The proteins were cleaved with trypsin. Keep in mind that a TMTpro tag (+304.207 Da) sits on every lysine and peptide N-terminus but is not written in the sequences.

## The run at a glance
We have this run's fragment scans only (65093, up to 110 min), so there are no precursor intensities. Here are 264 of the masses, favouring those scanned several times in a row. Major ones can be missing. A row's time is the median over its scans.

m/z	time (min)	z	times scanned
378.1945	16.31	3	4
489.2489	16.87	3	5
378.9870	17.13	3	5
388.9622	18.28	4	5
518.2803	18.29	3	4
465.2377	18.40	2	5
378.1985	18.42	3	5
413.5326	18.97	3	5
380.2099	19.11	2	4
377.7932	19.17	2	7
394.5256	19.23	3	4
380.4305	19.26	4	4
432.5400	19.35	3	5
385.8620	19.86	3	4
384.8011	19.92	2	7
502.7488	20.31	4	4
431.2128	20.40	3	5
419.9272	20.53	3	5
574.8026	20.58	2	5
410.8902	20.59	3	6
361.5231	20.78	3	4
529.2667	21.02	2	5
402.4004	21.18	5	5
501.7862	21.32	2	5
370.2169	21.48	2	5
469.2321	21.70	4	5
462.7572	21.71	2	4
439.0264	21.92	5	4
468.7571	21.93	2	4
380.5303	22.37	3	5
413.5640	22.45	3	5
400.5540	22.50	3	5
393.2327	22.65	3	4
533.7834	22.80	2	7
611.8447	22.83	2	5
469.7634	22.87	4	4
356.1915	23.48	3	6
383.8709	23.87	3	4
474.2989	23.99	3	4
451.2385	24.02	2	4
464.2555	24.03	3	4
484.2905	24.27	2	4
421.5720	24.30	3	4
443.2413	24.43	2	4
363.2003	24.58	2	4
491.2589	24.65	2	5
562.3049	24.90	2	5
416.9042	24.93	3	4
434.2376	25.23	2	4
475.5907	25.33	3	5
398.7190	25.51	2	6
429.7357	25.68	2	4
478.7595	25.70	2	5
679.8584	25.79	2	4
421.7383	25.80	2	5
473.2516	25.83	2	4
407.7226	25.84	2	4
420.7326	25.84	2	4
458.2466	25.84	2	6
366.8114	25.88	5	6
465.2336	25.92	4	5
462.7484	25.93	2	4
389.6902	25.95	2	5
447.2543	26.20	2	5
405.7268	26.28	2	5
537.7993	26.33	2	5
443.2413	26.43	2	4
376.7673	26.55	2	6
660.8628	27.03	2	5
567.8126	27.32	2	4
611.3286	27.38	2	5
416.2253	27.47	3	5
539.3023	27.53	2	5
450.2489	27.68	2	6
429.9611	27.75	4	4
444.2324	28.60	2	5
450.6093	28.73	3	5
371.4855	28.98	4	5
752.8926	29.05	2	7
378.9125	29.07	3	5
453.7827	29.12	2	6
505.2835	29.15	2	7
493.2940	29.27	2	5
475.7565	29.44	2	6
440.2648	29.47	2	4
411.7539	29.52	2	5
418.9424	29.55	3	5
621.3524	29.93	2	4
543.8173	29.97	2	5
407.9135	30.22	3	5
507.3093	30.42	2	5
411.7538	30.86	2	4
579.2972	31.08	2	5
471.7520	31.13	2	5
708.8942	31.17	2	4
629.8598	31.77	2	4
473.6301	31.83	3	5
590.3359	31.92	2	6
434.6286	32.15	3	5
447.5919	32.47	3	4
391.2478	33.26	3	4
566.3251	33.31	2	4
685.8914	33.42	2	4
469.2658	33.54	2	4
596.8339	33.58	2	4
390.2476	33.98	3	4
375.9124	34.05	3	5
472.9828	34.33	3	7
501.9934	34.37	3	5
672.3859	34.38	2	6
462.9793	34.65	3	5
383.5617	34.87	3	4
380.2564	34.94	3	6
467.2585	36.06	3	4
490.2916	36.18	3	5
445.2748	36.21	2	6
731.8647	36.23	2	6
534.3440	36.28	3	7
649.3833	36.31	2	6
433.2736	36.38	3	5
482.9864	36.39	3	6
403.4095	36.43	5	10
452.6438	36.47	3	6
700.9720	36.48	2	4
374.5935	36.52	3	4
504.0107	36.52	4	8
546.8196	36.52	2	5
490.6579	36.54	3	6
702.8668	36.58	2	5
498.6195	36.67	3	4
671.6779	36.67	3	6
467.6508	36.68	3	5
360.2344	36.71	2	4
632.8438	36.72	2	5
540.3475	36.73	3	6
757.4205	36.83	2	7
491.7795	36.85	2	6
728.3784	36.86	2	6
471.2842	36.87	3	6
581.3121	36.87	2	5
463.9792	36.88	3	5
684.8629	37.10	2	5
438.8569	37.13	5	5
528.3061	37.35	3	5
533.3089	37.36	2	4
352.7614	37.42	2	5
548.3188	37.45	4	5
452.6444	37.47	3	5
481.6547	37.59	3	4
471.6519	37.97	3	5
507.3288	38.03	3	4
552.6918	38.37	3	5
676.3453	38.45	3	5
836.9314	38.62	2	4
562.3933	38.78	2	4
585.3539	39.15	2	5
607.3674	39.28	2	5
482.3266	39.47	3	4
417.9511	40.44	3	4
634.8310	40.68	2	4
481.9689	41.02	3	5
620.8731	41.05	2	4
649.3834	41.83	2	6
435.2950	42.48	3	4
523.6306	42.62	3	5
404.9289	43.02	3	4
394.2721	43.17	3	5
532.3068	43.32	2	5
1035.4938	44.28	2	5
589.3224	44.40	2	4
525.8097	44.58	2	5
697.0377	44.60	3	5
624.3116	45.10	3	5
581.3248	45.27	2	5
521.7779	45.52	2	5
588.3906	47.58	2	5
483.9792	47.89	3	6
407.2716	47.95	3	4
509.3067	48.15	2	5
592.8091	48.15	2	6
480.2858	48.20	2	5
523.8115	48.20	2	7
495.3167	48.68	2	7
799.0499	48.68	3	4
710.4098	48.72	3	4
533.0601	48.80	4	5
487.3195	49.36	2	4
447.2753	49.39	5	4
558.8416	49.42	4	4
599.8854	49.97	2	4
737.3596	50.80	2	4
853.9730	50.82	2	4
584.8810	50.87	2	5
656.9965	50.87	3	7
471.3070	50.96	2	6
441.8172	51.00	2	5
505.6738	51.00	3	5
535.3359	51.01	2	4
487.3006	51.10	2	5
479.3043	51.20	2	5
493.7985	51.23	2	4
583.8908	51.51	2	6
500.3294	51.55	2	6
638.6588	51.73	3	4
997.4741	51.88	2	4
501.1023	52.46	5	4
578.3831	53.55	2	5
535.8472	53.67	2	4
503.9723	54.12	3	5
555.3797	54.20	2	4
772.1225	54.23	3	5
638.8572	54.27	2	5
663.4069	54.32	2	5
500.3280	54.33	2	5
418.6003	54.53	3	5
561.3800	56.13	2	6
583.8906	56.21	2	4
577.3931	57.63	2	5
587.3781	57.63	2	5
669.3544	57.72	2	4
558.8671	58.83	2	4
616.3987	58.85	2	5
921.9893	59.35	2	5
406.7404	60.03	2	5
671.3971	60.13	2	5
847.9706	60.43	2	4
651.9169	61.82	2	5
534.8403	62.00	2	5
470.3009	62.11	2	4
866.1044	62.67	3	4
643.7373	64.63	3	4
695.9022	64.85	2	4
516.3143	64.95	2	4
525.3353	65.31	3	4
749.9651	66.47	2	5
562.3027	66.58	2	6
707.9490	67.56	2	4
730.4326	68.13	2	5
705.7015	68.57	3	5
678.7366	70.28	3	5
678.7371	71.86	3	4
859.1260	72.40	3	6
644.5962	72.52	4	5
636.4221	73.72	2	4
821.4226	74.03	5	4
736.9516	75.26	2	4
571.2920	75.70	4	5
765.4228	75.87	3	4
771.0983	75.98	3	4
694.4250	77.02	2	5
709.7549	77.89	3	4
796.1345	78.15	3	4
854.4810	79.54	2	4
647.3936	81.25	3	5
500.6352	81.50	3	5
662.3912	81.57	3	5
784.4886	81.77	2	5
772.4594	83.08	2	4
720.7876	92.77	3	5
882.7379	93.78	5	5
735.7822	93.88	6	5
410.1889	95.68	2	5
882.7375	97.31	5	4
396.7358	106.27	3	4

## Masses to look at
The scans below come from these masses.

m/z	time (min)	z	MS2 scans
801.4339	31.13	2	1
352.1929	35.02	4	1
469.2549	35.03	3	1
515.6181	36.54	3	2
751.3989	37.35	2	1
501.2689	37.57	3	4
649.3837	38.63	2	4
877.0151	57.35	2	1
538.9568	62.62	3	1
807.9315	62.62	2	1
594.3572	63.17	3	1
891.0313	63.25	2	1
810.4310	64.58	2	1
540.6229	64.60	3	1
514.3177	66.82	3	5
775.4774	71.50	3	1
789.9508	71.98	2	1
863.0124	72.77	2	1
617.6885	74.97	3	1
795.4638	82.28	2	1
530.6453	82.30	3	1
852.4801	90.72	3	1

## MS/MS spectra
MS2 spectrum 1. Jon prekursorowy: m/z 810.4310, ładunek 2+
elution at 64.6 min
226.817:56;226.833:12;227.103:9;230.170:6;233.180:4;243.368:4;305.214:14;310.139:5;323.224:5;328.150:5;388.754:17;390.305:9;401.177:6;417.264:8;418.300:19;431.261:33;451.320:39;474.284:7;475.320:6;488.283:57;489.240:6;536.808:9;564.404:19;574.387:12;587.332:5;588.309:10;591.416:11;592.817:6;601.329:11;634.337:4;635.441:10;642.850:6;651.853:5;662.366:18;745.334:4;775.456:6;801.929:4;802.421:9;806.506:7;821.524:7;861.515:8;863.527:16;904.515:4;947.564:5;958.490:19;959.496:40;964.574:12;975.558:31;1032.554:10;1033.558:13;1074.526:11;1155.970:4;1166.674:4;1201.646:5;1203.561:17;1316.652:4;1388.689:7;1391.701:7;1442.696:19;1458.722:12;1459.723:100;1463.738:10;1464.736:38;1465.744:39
Identified fragments: 418.300 b1+, 958.490 y8+, 662.366 b3+, 305.214 intact tag, 1033.558 b6+ isotope, 1032.554 b6+, 588.309 y5+, 390.305 a1+, 401.177 y3-NH3+, 775.456 b4+, 489.240 y4+, 801.929 parent-NH3++
Matches:
1) IEDLQEVANER, 90%

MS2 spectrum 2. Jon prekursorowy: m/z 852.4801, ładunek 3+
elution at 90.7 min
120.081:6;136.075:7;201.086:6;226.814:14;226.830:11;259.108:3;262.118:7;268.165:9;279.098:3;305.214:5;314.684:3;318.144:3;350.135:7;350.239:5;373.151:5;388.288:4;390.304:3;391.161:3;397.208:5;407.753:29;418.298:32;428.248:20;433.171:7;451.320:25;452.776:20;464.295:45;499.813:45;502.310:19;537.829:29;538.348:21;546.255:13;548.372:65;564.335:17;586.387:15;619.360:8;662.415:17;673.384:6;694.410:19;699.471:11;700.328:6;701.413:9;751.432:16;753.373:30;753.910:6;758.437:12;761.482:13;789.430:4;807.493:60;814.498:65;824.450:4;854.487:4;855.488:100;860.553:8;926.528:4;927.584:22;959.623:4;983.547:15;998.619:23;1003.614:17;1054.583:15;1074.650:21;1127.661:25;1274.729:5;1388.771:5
Identified fragments: 855.488 y5+, 814.498 b5+, 418.298 b1+, 1127.661 b8+, 451.320 y1+, 998.619 b7+, 927.584 b6+, 538.348 y2+, 428.248 y5++, 586.387 b3+, 983.547 y7+, 1054.583 y8+, 758.437 y4+, 699.471 b4+, 701.413 y3+, 136.075 imm(Y), 262.118 internal FN, 120.081 imm(F), 201.086 internal AE, 1274.729 b9+, 397.208 internal PALD, 1388.771 b10+, 305.214 intact tag, 373.151 internal EFN-H2O, 926.528 y6+, 318.144 internal PGY, 390.304 a1+, 391.161 internal EFN
Matches:
1) LPALDLAEFNIAGAPGYSK, 99%
Likely also present: FLELPVAYDATAVVVNPK/3 at m/z 852.16, with 548.372 y2+, 662.415 y3+, 694.410 b3+, 761.482 y4+, 807.493 b4+, 860.553 y5+, 959.623 y6+, 1003.614 b6+, 1074.650 b7+

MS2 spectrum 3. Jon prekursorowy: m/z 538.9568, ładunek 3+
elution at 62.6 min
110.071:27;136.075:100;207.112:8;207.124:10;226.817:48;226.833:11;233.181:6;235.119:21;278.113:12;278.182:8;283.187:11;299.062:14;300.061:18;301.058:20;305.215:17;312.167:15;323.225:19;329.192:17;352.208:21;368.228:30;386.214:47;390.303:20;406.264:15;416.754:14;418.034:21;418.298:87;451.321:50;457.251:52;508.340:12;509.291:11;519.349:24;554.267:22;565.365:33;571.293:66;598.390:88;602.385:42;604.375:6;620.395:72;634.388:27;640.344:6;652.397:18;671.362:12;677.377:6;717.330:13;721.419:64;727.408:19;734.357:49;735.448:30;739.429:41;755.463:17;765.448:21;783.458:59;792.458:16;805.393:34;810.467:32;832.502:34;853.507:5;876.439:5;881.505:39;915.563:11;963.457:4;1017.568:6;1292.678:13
Identified fragments: 136.075 imm(Y), 418.298 b1+, 571.293 y6+, 721.419 b4-H2O+, 457.251 y5+, 734.357 y7+, 386.214 y4+, 739.429 b4+, 881.505 b6+, 805.393 y8+, 565.365 b2+, 810.467 b5+, 634.388 b3-H2O+, 554.267 y6-NH3+, 390.303 a1+, 652.397 b3+, 305.215 intact tag, 329.192 y3+, 792.458 b5-H2O+, 312.167 y3-NH3+, 717.330 y7-NH3+, 278.113 internal YN, 853.507 a6+, 876.439 y9+, 963.457 y10+
Matches:
1) IFSSAAYNAGPGR, 99%
Likely also present: TLTYPHFK/3 at m/z 538.99, with 451.321 y1+, 519.349 b2+, 598.390 y2+, 620.395 b3+, 735.448 y3+, 783.458 b4+, 832.502 y4+, 1017.568 b6+

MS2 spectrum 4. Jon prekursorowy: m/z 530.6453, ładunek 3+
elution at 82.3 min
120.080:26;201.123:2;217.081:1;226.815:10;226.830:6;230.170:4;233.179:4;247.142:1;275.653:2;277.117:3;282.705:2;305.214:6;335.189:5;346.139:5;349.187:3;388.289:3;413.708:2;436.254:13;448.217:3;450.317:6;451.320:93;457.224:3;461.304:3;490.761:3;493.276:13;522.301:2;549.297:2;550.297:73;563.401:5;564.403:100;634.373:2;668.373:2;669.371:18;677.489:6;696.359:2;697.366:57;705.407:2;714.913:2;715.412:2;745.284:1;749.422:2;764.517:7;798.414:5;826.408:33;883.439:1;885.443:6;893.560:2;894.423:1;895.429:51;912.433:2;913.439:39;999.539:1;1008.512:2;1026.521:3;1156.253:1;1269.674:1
Identified fragments: 564.403 y2+, 451.320 y1+, 550.297 b3+, 697.366 b4+, 895.429 b6-H2O+, 913.439 b6+, 826.408 b5+, 120.080 imm(F), 669.371 a4+, 493.276 b2+, 436.254 b1+, 764.517 y4+, 305.214 intact tag, 677.489 y3+, 885.443 a6+, 798.414 a5+, 1026.521 b7+, 277.117 internal FE, 522.301 a3+, 201.123 internal SI, 282.705 y2++, 1008.512 b7-H2O+, 893.560 y5+, 217.081 internal ES
Matches:
1) MGGFESILK, 99%

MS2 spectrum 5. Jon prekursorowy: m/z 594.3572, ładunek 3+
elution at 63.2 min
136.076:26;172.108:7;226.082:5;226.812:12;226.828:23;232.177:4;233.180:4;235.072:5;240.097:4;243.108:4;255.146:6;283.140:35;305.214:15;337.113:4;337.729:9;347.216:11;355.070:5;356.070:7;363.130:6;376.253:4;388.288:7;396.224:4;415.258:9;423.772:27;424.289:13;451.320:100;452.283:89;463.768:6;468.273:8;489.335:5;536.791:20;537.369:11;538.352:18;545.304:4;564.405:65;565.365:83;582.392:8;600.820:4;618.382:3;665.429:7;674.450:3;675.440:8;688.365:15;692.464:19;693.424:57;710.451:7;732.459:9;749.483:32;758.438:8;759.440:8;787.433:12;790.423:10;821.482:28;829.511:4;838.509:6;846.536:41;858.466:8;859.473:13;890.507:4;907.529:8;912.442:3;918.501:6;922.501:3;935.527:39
Identified fragments: 451.320 y1+, 452.283 b1+, 565.365 b2+, 564.405 y2+, 693.424 b3+, 846.536 y5+, 935.527 b5+, 283.140 internal PGQ, 749.483 y4+, 821.482 b4+, 423.772 y5++, 692.464 y3+, 305.214 intact tag, 424.289 a1+, 537.369 a2+, 415.258 y5-NH3++, 732.459 y4-NH3+, 675.440 y3-NH3+, 907.529 a5+, 665.429 a3+, 918.501 b5-NH3+, 829.511 y5-NH3+, 243.108 internal QN, 396.224 internal PGQL, 674.450 y3-H2O+
Matches:
1) FIQQNPGQLK, 99%
Likely also present: YYGVAYGYSK/3 at m/z 593.66, with 538.352 y2+, 688.365 b3+, 758.438 y4+, 787.433 b4+, 858.466 b5+

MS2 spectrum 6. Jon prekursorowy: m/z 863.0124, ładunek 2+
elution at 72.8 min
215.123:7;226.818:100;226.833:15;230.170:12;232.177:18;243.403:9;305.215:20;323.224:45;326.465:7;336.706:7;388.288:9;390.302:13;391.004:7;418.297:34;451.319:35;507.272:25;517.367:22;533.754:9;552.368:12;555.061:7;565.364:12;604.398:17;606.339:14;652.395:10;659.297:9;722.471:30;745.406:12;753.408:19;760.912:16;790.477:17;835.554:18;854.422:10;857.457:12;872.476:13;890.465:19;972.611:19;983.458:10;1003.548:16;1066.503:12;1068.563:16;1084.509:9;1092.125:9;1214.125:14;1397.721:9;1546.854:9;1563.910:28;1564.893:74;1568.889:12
Identified fragments: 451.319 y1+, 722.471 y4+, 507.272 b2+, 305.215 intact tag, 890.465 b5+, 972.611 y6+, 753.408 b4+, 835.554 y5+, 1003.548 b6+, 606.339 b3+, 552.368 y2+
Matches:
1) SDVFHLGLTK, 99%

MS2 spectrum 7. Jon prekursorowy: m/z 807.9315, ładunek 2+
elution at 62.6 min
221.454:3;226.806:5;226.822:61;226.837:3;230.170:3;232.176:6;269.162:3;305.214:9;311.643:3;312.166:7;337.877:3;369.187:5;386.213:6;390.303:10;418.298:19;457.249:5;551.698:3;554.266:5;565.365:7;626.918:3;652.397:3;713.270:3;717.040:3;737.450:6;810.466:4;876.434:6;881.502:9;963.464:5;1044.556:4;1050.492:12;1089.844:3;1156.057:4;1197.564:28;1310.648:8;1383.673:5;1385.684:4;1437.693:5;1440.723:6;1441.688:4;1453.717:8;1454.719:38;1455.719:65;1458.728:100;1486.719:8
Same neutral mass as scan 3, at another charge and at about the same time. Shared peaks include scan 3's b2+, b3+, b5+, b6+, y4+, y5+, y9+ and y10+.
Identified fragments: 1197.564 y12+, 418.298 b1+, 1050.492 y11+, 390.303 a1+, 305.214 intact tag, 881.502 b6+, 565.365 b2+, 312.166 y3-NH3+, 876.434 y9+, 386.213 y4+, 457.249 y5+, 963.464 y10+, 554.266 y6-NH3+, 369.187 y4-NH3+, 810.466 b5+, 1044.556 b7+, 652.397 b3+
Matches:
1) IFSSAAYNAGPGR, 99%

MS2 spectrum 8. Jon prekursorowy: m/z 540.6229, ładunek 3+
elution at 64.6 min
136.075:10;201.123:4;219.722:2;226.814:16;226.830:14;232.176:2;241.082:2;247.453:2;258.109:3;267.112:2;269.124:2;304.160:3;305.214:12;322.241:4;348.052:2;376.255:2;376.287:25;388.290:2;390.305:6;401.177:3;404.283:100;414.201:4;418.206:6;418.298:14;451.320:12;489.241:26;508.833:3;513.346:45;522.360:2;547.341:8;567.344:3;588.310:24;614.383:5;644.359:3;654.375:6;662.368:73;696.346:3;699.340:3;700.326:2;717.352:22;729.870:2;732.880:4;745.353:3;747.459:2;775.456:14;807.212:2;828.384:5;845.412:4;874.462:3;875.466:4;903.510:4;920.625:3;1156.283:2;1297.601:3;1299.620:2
Same neutral mass as scan 1, in a different charge state and at about the same time. The peaks in common include that scan's b1+, b3+, b4+, y4+ and y5+.
Identified fragments: 662.368 b3+, 489.241 y4+, 588.310 y5+, 717.352 y6+, 418.298 b1+, 775.456 b4+, 305.214 intact tag, 547.341 b2+, 418.206 y3+, 390.305 a1+, 828.384 y7-NH3+, 903.510 b5+, 845.412 y7+, 414.201 y7-H2O++, 644.359 b3-H2O+, 699.340 y6-H2O+, 401.177 y3-NH3+, 304.160 y2+, 258.109 internal QE, 747.459 a4+, 700.326 y6-NH3+
Matches:
1) IEDLQEVANER, 99%

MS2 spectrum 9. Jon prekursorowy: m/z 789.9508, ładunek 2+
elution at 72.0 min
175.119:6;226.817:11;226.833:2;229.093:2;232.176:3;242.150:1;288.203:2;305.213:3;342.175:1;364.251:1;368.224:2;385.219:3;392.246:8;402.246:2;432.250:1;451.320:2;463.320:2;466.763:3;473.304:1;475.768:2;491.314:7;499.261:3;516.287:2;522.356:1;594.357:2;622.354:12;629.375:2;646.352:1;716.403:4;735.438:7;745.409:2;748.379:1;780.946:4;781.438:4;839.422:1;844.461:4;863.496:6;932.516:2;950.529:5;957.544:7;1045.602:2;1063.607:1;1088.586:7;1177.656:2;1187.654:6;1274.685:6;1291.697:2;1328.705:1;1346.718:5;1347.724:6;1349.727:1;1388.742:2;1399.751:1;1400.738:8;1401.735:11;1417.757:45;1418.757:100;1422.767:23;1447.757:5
Identified fragments: 622.354 b3+, 392.246 b1+, 491.314 b2+, 1088.586 y9+, 957.544 y8+, 735.438 b4+, 863.496 b5+, 1187.654 y10+, 175.119 y1+, 950.529 b6+, 781.438 parent-NH3++, 844.461 y7+, 780.946 parent-H2O++, 716.403 y6+, 305.213 intact tag, 499.261 y4-NH3+, 385.219 y3-NH3+, 932.516 b6-H2O+, 1177.656 b8+, 288.203 y2+, 402.246 y3+, 516.287 y4+, 629.375 y5+, 1291.697 b9+, 463.320 a2+, 1045.602 b7-H2O+, 594.357 a3+, 342.175 internal LNN, 473.304 b2-H2O+, 1063.607 b7+, 364.251 a1+
Matches:
1) SVMLQSLNNIR, 99%

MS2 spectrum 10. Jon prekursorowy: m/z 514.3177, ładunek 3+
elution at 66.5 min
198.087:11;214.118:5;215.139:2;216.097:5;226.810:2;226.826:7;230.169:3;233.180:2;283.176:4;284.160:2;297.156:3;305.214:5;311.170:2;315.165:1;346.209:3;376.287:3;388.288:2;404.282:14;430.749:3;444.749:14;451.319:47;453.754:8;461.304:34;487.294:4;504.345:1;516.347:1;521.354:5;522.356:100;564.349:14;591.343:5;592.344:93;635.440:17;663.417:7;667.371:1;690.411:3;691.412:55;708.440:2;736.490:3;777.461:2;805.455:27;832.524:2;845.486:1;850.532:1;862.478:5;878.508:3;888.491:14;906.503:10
Identified fragments: 522.356 y2+, 592.344 b3+, 691.412 b4+, 451.319 y1+, 461.304 b2+, 805.455 b5+, 635.440 y3+, 564.349 a3+, 404.282 b1+, 888.491 b6-H2O+, 198.087 internal NT-H2O, 906.503 b6+, 663.417 a4+, 305.214 intact tag, 214.118 internal VN, 216.097 internal NT, 376.287 a1+, 736.490 y4+, 297.156 internal VNT-H2O, 878.508 a6+, 777.461 a5+, 215.139 internal TL, 832.524 y5-H2O+, 850.532 y5+, 504.345 y2-H2O+, 315.165 internal VNT
Matches:
1) VGMVNTLAK, 99%

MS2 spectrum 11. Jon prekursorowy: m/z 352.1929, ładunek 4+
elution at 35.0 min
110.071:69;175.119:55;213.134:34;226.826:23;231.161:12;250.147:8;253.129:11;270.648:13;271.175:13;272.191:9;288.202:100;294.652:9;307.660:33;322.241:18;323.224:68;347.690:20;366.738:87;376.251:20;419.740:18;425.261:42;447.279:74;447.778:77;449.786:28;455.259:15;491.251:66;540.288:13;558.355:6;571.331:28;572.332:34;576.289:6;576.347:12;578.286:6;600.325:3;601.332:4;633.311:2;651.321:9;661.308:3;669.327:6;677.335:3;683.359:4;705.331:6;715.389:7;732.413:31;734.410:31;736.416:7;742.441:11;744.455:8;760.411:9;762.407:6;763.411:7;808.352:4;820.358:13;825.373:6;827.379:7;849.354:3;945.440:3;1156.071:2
Identified fragments: 288.202 y2+, 110.071 imm(H), 491.251 b5++, 175.119 y1+, 425.261 y3+, 213.134 y3++, 347.690 parent-H2O++++, 270.648 y4++, 271.175 y2-NH3+, 540.288 y4+, 231.161 b1++, 651.321 y5-H2O+, 669.327 y5+, 945.440 y7+
Matches:
1) RFEEDHLR, 99%

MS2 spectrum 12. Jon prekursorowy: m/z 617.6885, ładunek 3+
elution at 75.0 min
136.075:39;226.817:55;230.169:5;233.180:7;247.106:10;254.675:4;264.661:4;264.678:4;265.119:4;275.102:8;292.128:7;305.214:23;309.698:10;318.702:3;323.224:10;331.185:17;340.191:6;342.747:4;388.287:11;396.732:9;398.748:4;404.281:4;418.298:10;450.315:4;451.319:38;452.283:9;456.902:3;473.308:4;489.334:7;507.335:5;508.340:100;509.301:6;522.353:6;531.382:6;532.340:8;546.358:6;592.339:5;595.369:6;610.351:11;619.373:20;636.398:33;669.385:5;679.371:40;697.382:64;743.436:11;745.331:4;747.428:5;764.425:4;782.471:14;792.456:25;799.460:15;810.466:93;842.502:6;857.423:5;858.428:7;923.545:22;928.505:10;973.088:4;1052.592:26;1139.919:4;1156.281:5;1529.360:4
Identified fragments: 508.340 y2+, 810.466 b5+, 697.382 b4+, 679.371 b4-H2O+, 136.075 imm(Y), 451.319 y1+, 636.398 y3+, 1052.592 b7+, 792.456 b5-H2O+, 305.214 intact tag, 923.545 b6+, 619.373 y3-NH3+, 799.460 y4+, 782.471 a5+, 610.351 b3+, 928.505 y5+, 452.283 b1+, 292.128 internal YQ, 509.301 b2+, 669.385 a4+, 592.339 b3-H2O+, 254.675 y2++, 318.702 y3++
Matches:
1) FGTSLIEYQGK, 99%

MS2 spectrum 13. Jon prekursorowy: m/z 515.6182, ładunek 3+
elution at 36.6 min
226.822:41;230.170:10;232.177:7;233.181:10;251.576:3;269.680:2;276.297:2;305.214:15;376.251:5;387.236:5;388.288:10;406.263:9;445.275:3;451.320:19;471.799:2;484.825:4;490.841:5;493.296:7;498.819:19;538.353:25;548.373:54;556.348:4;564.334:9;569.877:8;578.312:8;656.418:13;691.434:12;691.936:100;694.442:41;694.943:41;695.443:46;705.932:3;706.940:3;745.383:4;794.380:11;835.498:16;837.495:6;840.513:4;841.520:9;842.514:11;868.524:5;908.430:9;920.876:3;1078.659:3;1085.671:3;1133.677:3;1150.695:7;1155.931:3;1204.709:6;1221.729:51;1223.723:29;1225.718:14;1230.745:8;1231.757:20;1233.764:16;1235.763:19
Identified fragments: 538.353 y2+, 451.320 y1+, 305.214 intact tag, 794.380 b5+, 908.430 b6+, 578.312 b3+, 376.251 b1+, 445.275 b2-H2O+, 269.680 y2++
Matches:
1) ASDSENVSK, 90%

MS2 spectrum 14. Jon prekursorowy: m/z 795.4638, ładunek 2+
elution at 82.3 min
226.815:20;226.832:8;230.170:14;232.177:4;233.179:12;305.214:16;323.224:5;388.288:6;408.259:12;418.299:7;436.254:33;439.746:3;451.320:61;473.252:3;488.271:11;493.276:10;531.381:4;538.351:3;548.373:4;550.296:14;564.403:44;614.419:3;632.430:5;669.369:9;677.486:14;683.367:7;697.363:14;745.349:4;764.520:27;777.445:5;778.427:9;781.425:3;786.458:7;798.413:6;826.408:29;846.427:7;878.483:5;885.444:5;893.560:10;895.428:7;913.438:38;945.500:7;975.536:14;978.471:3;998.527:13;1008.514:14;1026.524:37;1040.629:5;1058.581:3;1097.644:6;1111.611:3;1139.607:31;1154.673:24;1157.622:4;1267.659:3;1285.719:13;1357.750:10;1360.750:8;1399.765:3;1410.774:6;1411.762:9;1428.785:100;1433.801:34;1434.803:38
Same neutral mass as scan 4, at another charge and at about the same time. Shared peaks include that scan's b5+, b6+, b7+, y1+, y2+, y3+, y4+ and y5+.
Identified fragments: 451.320 y1+, 564.403 y2+, 913.438 b6+, 1026.524 b7+, 436.254 b1+, 1139.607 b8+, 826.408 b5+, 764.520 y4+, 1154.673 y8+, 305.214 intact tag, 550.296 b3+, 677.486 y3+, 697.363 b4+, 1008.514 b7-H2O+, 998.527 a7+, 408.259 a1+, 493.276 b2+, 893.560 y5+, 669.369 a4+, 895.428 b6-H2O+, 786.458 parent-H2O++, 798.413 a5+, 1097.644 y7+, 1040.629 y6+, 885.444 a6+, 1111.611 a8+
Matches:
1) MGGFESILK, 99%

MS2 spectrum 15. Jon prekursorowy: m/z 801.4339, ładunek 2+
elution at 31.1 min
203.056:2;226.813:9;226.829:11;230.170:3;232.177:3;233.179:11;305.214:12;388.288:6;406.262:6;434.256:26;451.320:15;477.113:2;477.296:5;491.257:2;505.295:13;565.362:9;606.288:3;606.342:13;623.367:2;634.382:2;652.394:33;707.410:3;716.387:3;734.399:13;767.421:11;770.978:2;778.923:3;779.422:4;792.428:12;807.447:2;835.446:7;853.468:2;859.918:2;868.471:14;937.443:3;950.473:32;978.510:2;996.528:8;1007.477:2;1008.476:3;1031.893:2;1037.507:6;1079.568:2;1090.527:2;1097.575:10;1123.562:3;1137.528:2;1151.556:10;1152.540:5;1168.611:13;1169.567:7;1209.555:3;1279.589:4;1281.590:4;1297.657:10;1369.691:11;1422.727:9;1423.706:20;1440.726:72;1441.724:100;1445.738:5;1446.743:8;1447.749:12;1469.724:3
Identified fragments: 652.394 y3+, 950.473 b6+, 434.256 b1+, 451.320 y1+, 868.471 y5+, 1168.611 y8+, 505.295 b2+, 606.342 b3+, 734.399 b4+, 792.428 parent-H2O++, 305.214 intact tag, 767.421 y4+, 1151.556 b8+, 1097.575 y7+, 565.362 y2+, 996.528 y6+, 835.446 b5+, 1037.507 b7+, 406.262 a1+, 477.296 a2+, 716.387 b4-H2O+, 978.510 y6-H2O+, 634.382 y3-H2O+, 1079.568 y7-H2O+, 807.447 a5+
Matches:
1) EATQTDSNK, 99%

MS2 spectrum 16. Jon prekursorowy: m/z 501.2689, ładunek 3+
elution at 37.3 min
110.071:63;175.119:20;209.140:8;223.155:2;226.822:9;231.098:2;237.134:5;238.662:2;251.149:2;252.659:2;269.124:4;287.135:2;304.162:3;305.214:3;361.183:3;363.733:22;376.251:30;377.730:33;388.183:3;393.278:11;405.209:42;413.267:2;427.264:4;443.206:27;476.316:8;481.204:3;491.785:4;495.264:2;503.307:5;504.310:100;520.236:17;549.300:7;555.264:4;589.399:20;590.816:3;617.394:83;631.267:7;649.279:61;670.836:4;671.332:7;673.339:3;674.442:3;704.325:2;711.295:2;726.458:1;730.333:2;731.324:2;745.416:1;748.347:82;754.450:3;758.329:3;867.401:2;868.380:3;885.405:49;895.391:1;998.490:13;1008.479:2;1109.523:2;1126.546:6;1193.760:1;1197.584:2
Identified fragments: 504.310 b2+, 617.394 b3+, 748.347 y6+, 110.071 imm(H), 649.279 y5+, 885.405 y7+, 405.209 y3+, 377.730 b4++, 376.251 b1+, 443.206 y7++, 175.119 y1+, 589.399 a3+, 520.236 y4+, 998.490 y8+, 209.140 internal HV-CO, 476.316 a2+, 631.267 y5-H2O+, 549.300 b7++, 1126.546 y9+, 237.134 internal HV, 427.264 b5++, 491.785 b6++, 555.264 y9-NH3++, 388.183 y3-NH3+, 590.816 b8-H2O++, 304.162 y2+, 305.214 intact tag, 481.204 internal HVED, 754.450 b4+, 868.380 y7-NH3+, 223.155 internal IH-CO, 251.149 internal IH, 495.264 parent-H2O+++, 1109.523 y9-NH3+, 287.135 y2-NH3+, 731.324 y6-NH3+, 231.098 internal TE, 867.401 y7-H2O+, 730.333 y6-H2O+, 726.458 a4+
Matches:
1) AQIHVEDTER, 99%

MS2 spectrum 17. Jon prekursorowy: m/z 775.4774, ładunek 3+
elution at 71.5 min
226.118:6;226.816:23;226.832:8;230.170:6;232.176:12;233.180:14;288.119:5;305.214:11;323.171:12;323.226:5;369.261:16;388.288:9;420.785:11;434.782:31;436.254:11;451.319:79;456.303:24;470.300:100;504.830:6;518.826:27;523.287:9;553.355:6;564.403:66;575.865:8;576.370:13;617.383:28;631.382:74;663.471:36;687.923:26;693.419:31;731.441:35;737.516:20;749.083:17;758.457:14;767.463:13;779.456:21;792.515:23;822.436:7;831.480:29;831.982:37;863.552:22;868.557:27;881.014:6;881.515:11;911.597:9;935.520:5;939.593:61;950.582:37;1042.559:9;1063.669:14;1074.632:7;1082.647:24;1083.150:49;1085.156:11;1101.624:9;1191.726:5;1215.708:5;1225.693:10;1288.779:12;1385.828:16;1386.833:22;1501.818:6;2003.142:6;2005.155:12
Identified fragments: 470.300 b3++, 451.319 y1+, 631.382 b6++, 564.403 y2+, 939.593 b3+, 950.582 y6+, 831.982 b10++ isotope, 663.471 y3+, 731.441 b8++, 434.782 b2++, 693.419 y10++, 831.480 b10++, 868.557 b2+, 518.826 b4++, 687.923 b7++, 792.515 y4+, 863.552 y5+, 1386.833 y10+ isotope, 737.516 b1+, 1385.828 y10+, 369.261 b1++, 1063.669 y7+, 323.171 internal PPQ, 1288.779 y9+, 436.254 internal PPQI, 305.214 intact tag, 881.515 b11++ isotope, 523.287 internal PPQIS, 911.597 a3+, 881.014 b11++, 226.118 internal PQ, 1191.726 y8+, 288.119 internal SAE
Matches:
1) KMAPPQISAEVLK, 99%

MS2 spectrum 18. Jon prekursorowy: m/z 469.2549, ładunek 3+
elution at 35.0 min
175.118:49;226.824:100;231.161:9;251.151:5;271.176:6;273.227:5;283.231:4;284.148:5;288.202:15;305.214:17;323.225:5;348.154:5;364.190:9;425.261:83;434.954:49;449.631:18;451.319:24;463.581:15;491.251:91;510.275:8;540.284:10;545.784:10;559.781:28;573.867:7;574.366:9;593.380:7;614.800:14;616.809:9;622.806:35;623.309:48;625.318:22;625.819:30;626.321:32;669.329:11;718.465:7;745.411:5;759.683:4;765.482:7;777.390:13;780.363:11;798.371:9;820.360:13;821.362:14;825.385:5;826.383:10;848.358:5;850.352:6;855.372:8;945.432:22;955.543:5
The same neutral mass as scan 11, at another charge and at about the same time. The peaks in common include that scan's b1++, b5++, y1+, y2+, y3+, y4+, y5+ and y7+.
Identified fragments: 491.251 b5++, 425.261 y3+, 175.118 y1+, 559.781 b6++, 945.432 y7+, 305.214 intact tag, 288.202 y2+, 463.581 parent-NH3+++, 780.363 y6-H2O+, 669.329 y5+, 540.284 y4+, 231.161 b1++, 798.371 y6+, 271.176 y2-NH3+
Matches:
1) RFEEDHLR, 99%

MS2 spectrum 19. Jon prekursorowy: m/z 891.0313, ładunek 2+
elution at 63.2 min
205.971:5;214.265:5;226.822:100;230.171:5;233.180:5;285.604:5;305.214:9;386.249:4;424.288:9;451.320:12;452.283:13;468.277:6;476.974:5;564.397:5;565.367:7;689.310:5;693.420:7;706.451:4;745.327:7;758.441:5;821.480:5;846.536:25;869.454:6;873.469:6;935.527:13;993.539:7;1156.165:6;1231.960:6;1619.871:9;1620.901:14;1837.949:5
The same neutral mass as scan 5, at another charge and at about the same time. Recurring here: that scan's b1+, b2+, b3+, b4+, b5+, y1+ and y5+.
Identified fragments: 846.536 y5+, 935.527 b5+, 452.283 b1+, 451.320 y1+, 305.214 intact tag, 424.288 a1+, 565.367 b2+, 693.420 b3+, 821.480 b4+
Matches:
1) FIQQNPGQLK, 99%

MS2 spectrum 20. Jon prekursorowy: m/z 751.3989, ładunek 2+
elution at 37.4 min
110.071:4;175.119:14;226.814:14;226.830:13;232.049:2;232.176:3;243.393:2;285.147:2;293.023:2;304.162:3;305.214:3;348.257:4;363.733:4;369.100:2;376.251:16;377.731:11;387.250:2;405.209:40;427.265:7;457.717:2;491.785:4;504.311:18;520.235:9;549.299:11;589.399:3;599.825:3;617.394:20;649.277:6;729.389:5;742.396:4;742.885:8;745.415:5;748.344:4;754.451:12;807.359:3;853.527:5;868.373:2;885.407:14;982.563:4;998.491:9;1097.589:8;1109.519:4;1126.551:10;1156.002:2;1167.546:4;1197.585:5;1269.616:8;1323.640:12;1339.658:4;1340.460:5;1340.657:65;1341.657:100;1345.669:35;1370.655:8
The same neutral mass as scan 16, at another charge and at about the same time. Recurring here: scan 16's y2+, y3+, y4+, y5+, y6+, y7+, y8+ and y9+.
Identified fragments: 405.209 y3+, 617.394 b3+, 504.311 b2+, 376.251 b1+, 885.407 y7+, 175.119 y1+, 754.451 b4+, 549.299 b7++, 1126.551 y9+, 998.491 y8+, 520.235 y4+, 742.885 parent-NH3++, 1097.589 b7+, 427.265 b5++, 649.277 y5+, 853.527 b5+, 110.071 imm(H), 982.563 b6+, 491.785 b6++, 1109.519 y9-NH3+, 348.257 a1+, 748.344 y6+, 742.396 parent-H2O++, 589.399 a3+, 599.825 b8++, 305.214 intact tag, 304.162 y2+, 868.373 y7-NH3+
Matches:
1) AQIHVEDTER, 99%

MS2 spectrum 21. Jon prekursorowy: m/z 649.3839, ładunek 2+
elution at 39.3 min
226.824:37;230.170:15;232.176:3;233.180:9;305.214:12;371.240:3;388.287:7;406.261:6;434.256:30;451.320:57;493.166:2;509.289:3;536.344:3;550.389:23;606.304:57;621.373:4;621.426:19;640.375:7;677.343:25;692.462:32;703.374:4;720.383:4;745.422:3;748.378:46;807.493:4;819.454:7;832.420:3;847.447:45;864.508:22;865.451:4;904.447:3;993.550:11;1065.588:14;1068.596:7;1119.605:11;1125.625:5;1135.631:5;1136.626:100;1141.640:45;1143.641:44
Identified fragments: 606.304 b3+, 451.320 y1+, 748.378 b5+, 847.447 b6+, 692.462 y4+, 434.256 b1+, 677.343 b4+, 550.389 y2+, 864.508 y6+, 621.426 y3+, 305.214 intact tag, 819.454 a6+, 640.375 parent-H2O++, 406.261 a1+, 720.383 a5+, 807.493 y5+
Matches:
1) EGDAAVK, 99%

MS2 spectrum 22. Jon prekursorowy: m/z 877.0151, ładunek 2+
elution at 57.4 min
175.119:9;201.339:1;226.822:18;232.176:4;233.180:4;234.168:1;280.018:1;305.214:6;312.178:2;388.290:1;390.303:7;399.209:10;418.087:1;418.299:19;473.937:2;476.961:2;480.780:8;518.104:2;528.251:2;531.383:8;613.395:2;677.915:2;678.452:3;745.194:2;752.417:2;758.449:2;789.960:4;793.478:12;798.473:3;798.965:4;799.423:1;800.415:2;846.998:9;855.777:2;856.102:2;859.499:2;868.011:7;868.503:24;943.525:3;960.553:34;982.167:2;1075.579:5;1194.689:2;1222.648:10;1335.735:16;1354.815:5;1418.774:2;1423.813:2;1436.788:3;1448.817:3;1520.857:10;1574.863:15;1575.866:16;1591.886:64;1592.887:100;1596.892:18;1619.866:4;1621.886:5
Identified fragments: 960.553 y5+, 868.503 parent-NH3++, 418.299 b1+, 1335.735 y8+, 793.478 b4+, 1222.648 y7+, 399.209 y3+, 175.119 y1+, 531.383 b2+, 480.780 y5++, 868.011 parent-H2O++, 390.303 a1+, 305.214 intact tag, 1354.815 b6+, 1075.579 y6+, 789.960 b8++, 943.525 y5-NH3+, 678.452 b3+, 528.251 y4+, 312.178 y2+, 677.915 b6++, 613.395 b5++
Matches:
1) LIFDKESHR, 99%

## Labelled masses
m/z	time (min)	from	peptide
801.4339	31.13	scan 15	EATQTDSNK
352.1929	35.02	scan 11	RFEEDHLR
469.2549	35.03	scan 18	RFEEDHLR
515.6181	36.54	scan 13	ASDSENVSK
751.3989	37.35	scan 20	AQIHVEDTER
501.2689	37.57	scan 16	AQIHVEDTER
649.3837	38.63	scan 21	EGDAAVK
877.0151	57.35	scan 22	LIFDKESHR
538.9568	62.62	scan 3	IFSSAAYNAGPGR
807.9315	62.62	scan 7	IFSSAAYNAGPGR
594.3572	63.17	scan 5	FIQQNPGQLK
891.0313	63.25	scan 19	FIQQNPGQLK
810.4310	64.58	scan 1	IEDLQEVANER
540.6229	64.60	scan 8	IEDLQEVANER
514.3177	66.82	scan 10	VGMVNTLAK
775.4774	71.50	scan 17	KMAPPQISAEVLK
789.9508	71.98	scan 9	SVMLQSLNNIR
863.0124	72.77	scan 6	SDVFHLGLTK
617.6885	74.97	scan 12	FGTSLIEYQGK
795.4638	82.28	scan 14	MGGFESILK
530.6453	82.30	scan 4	MGGFESILK
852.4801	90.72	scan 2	LPALDLAEFNIAGAPGYSK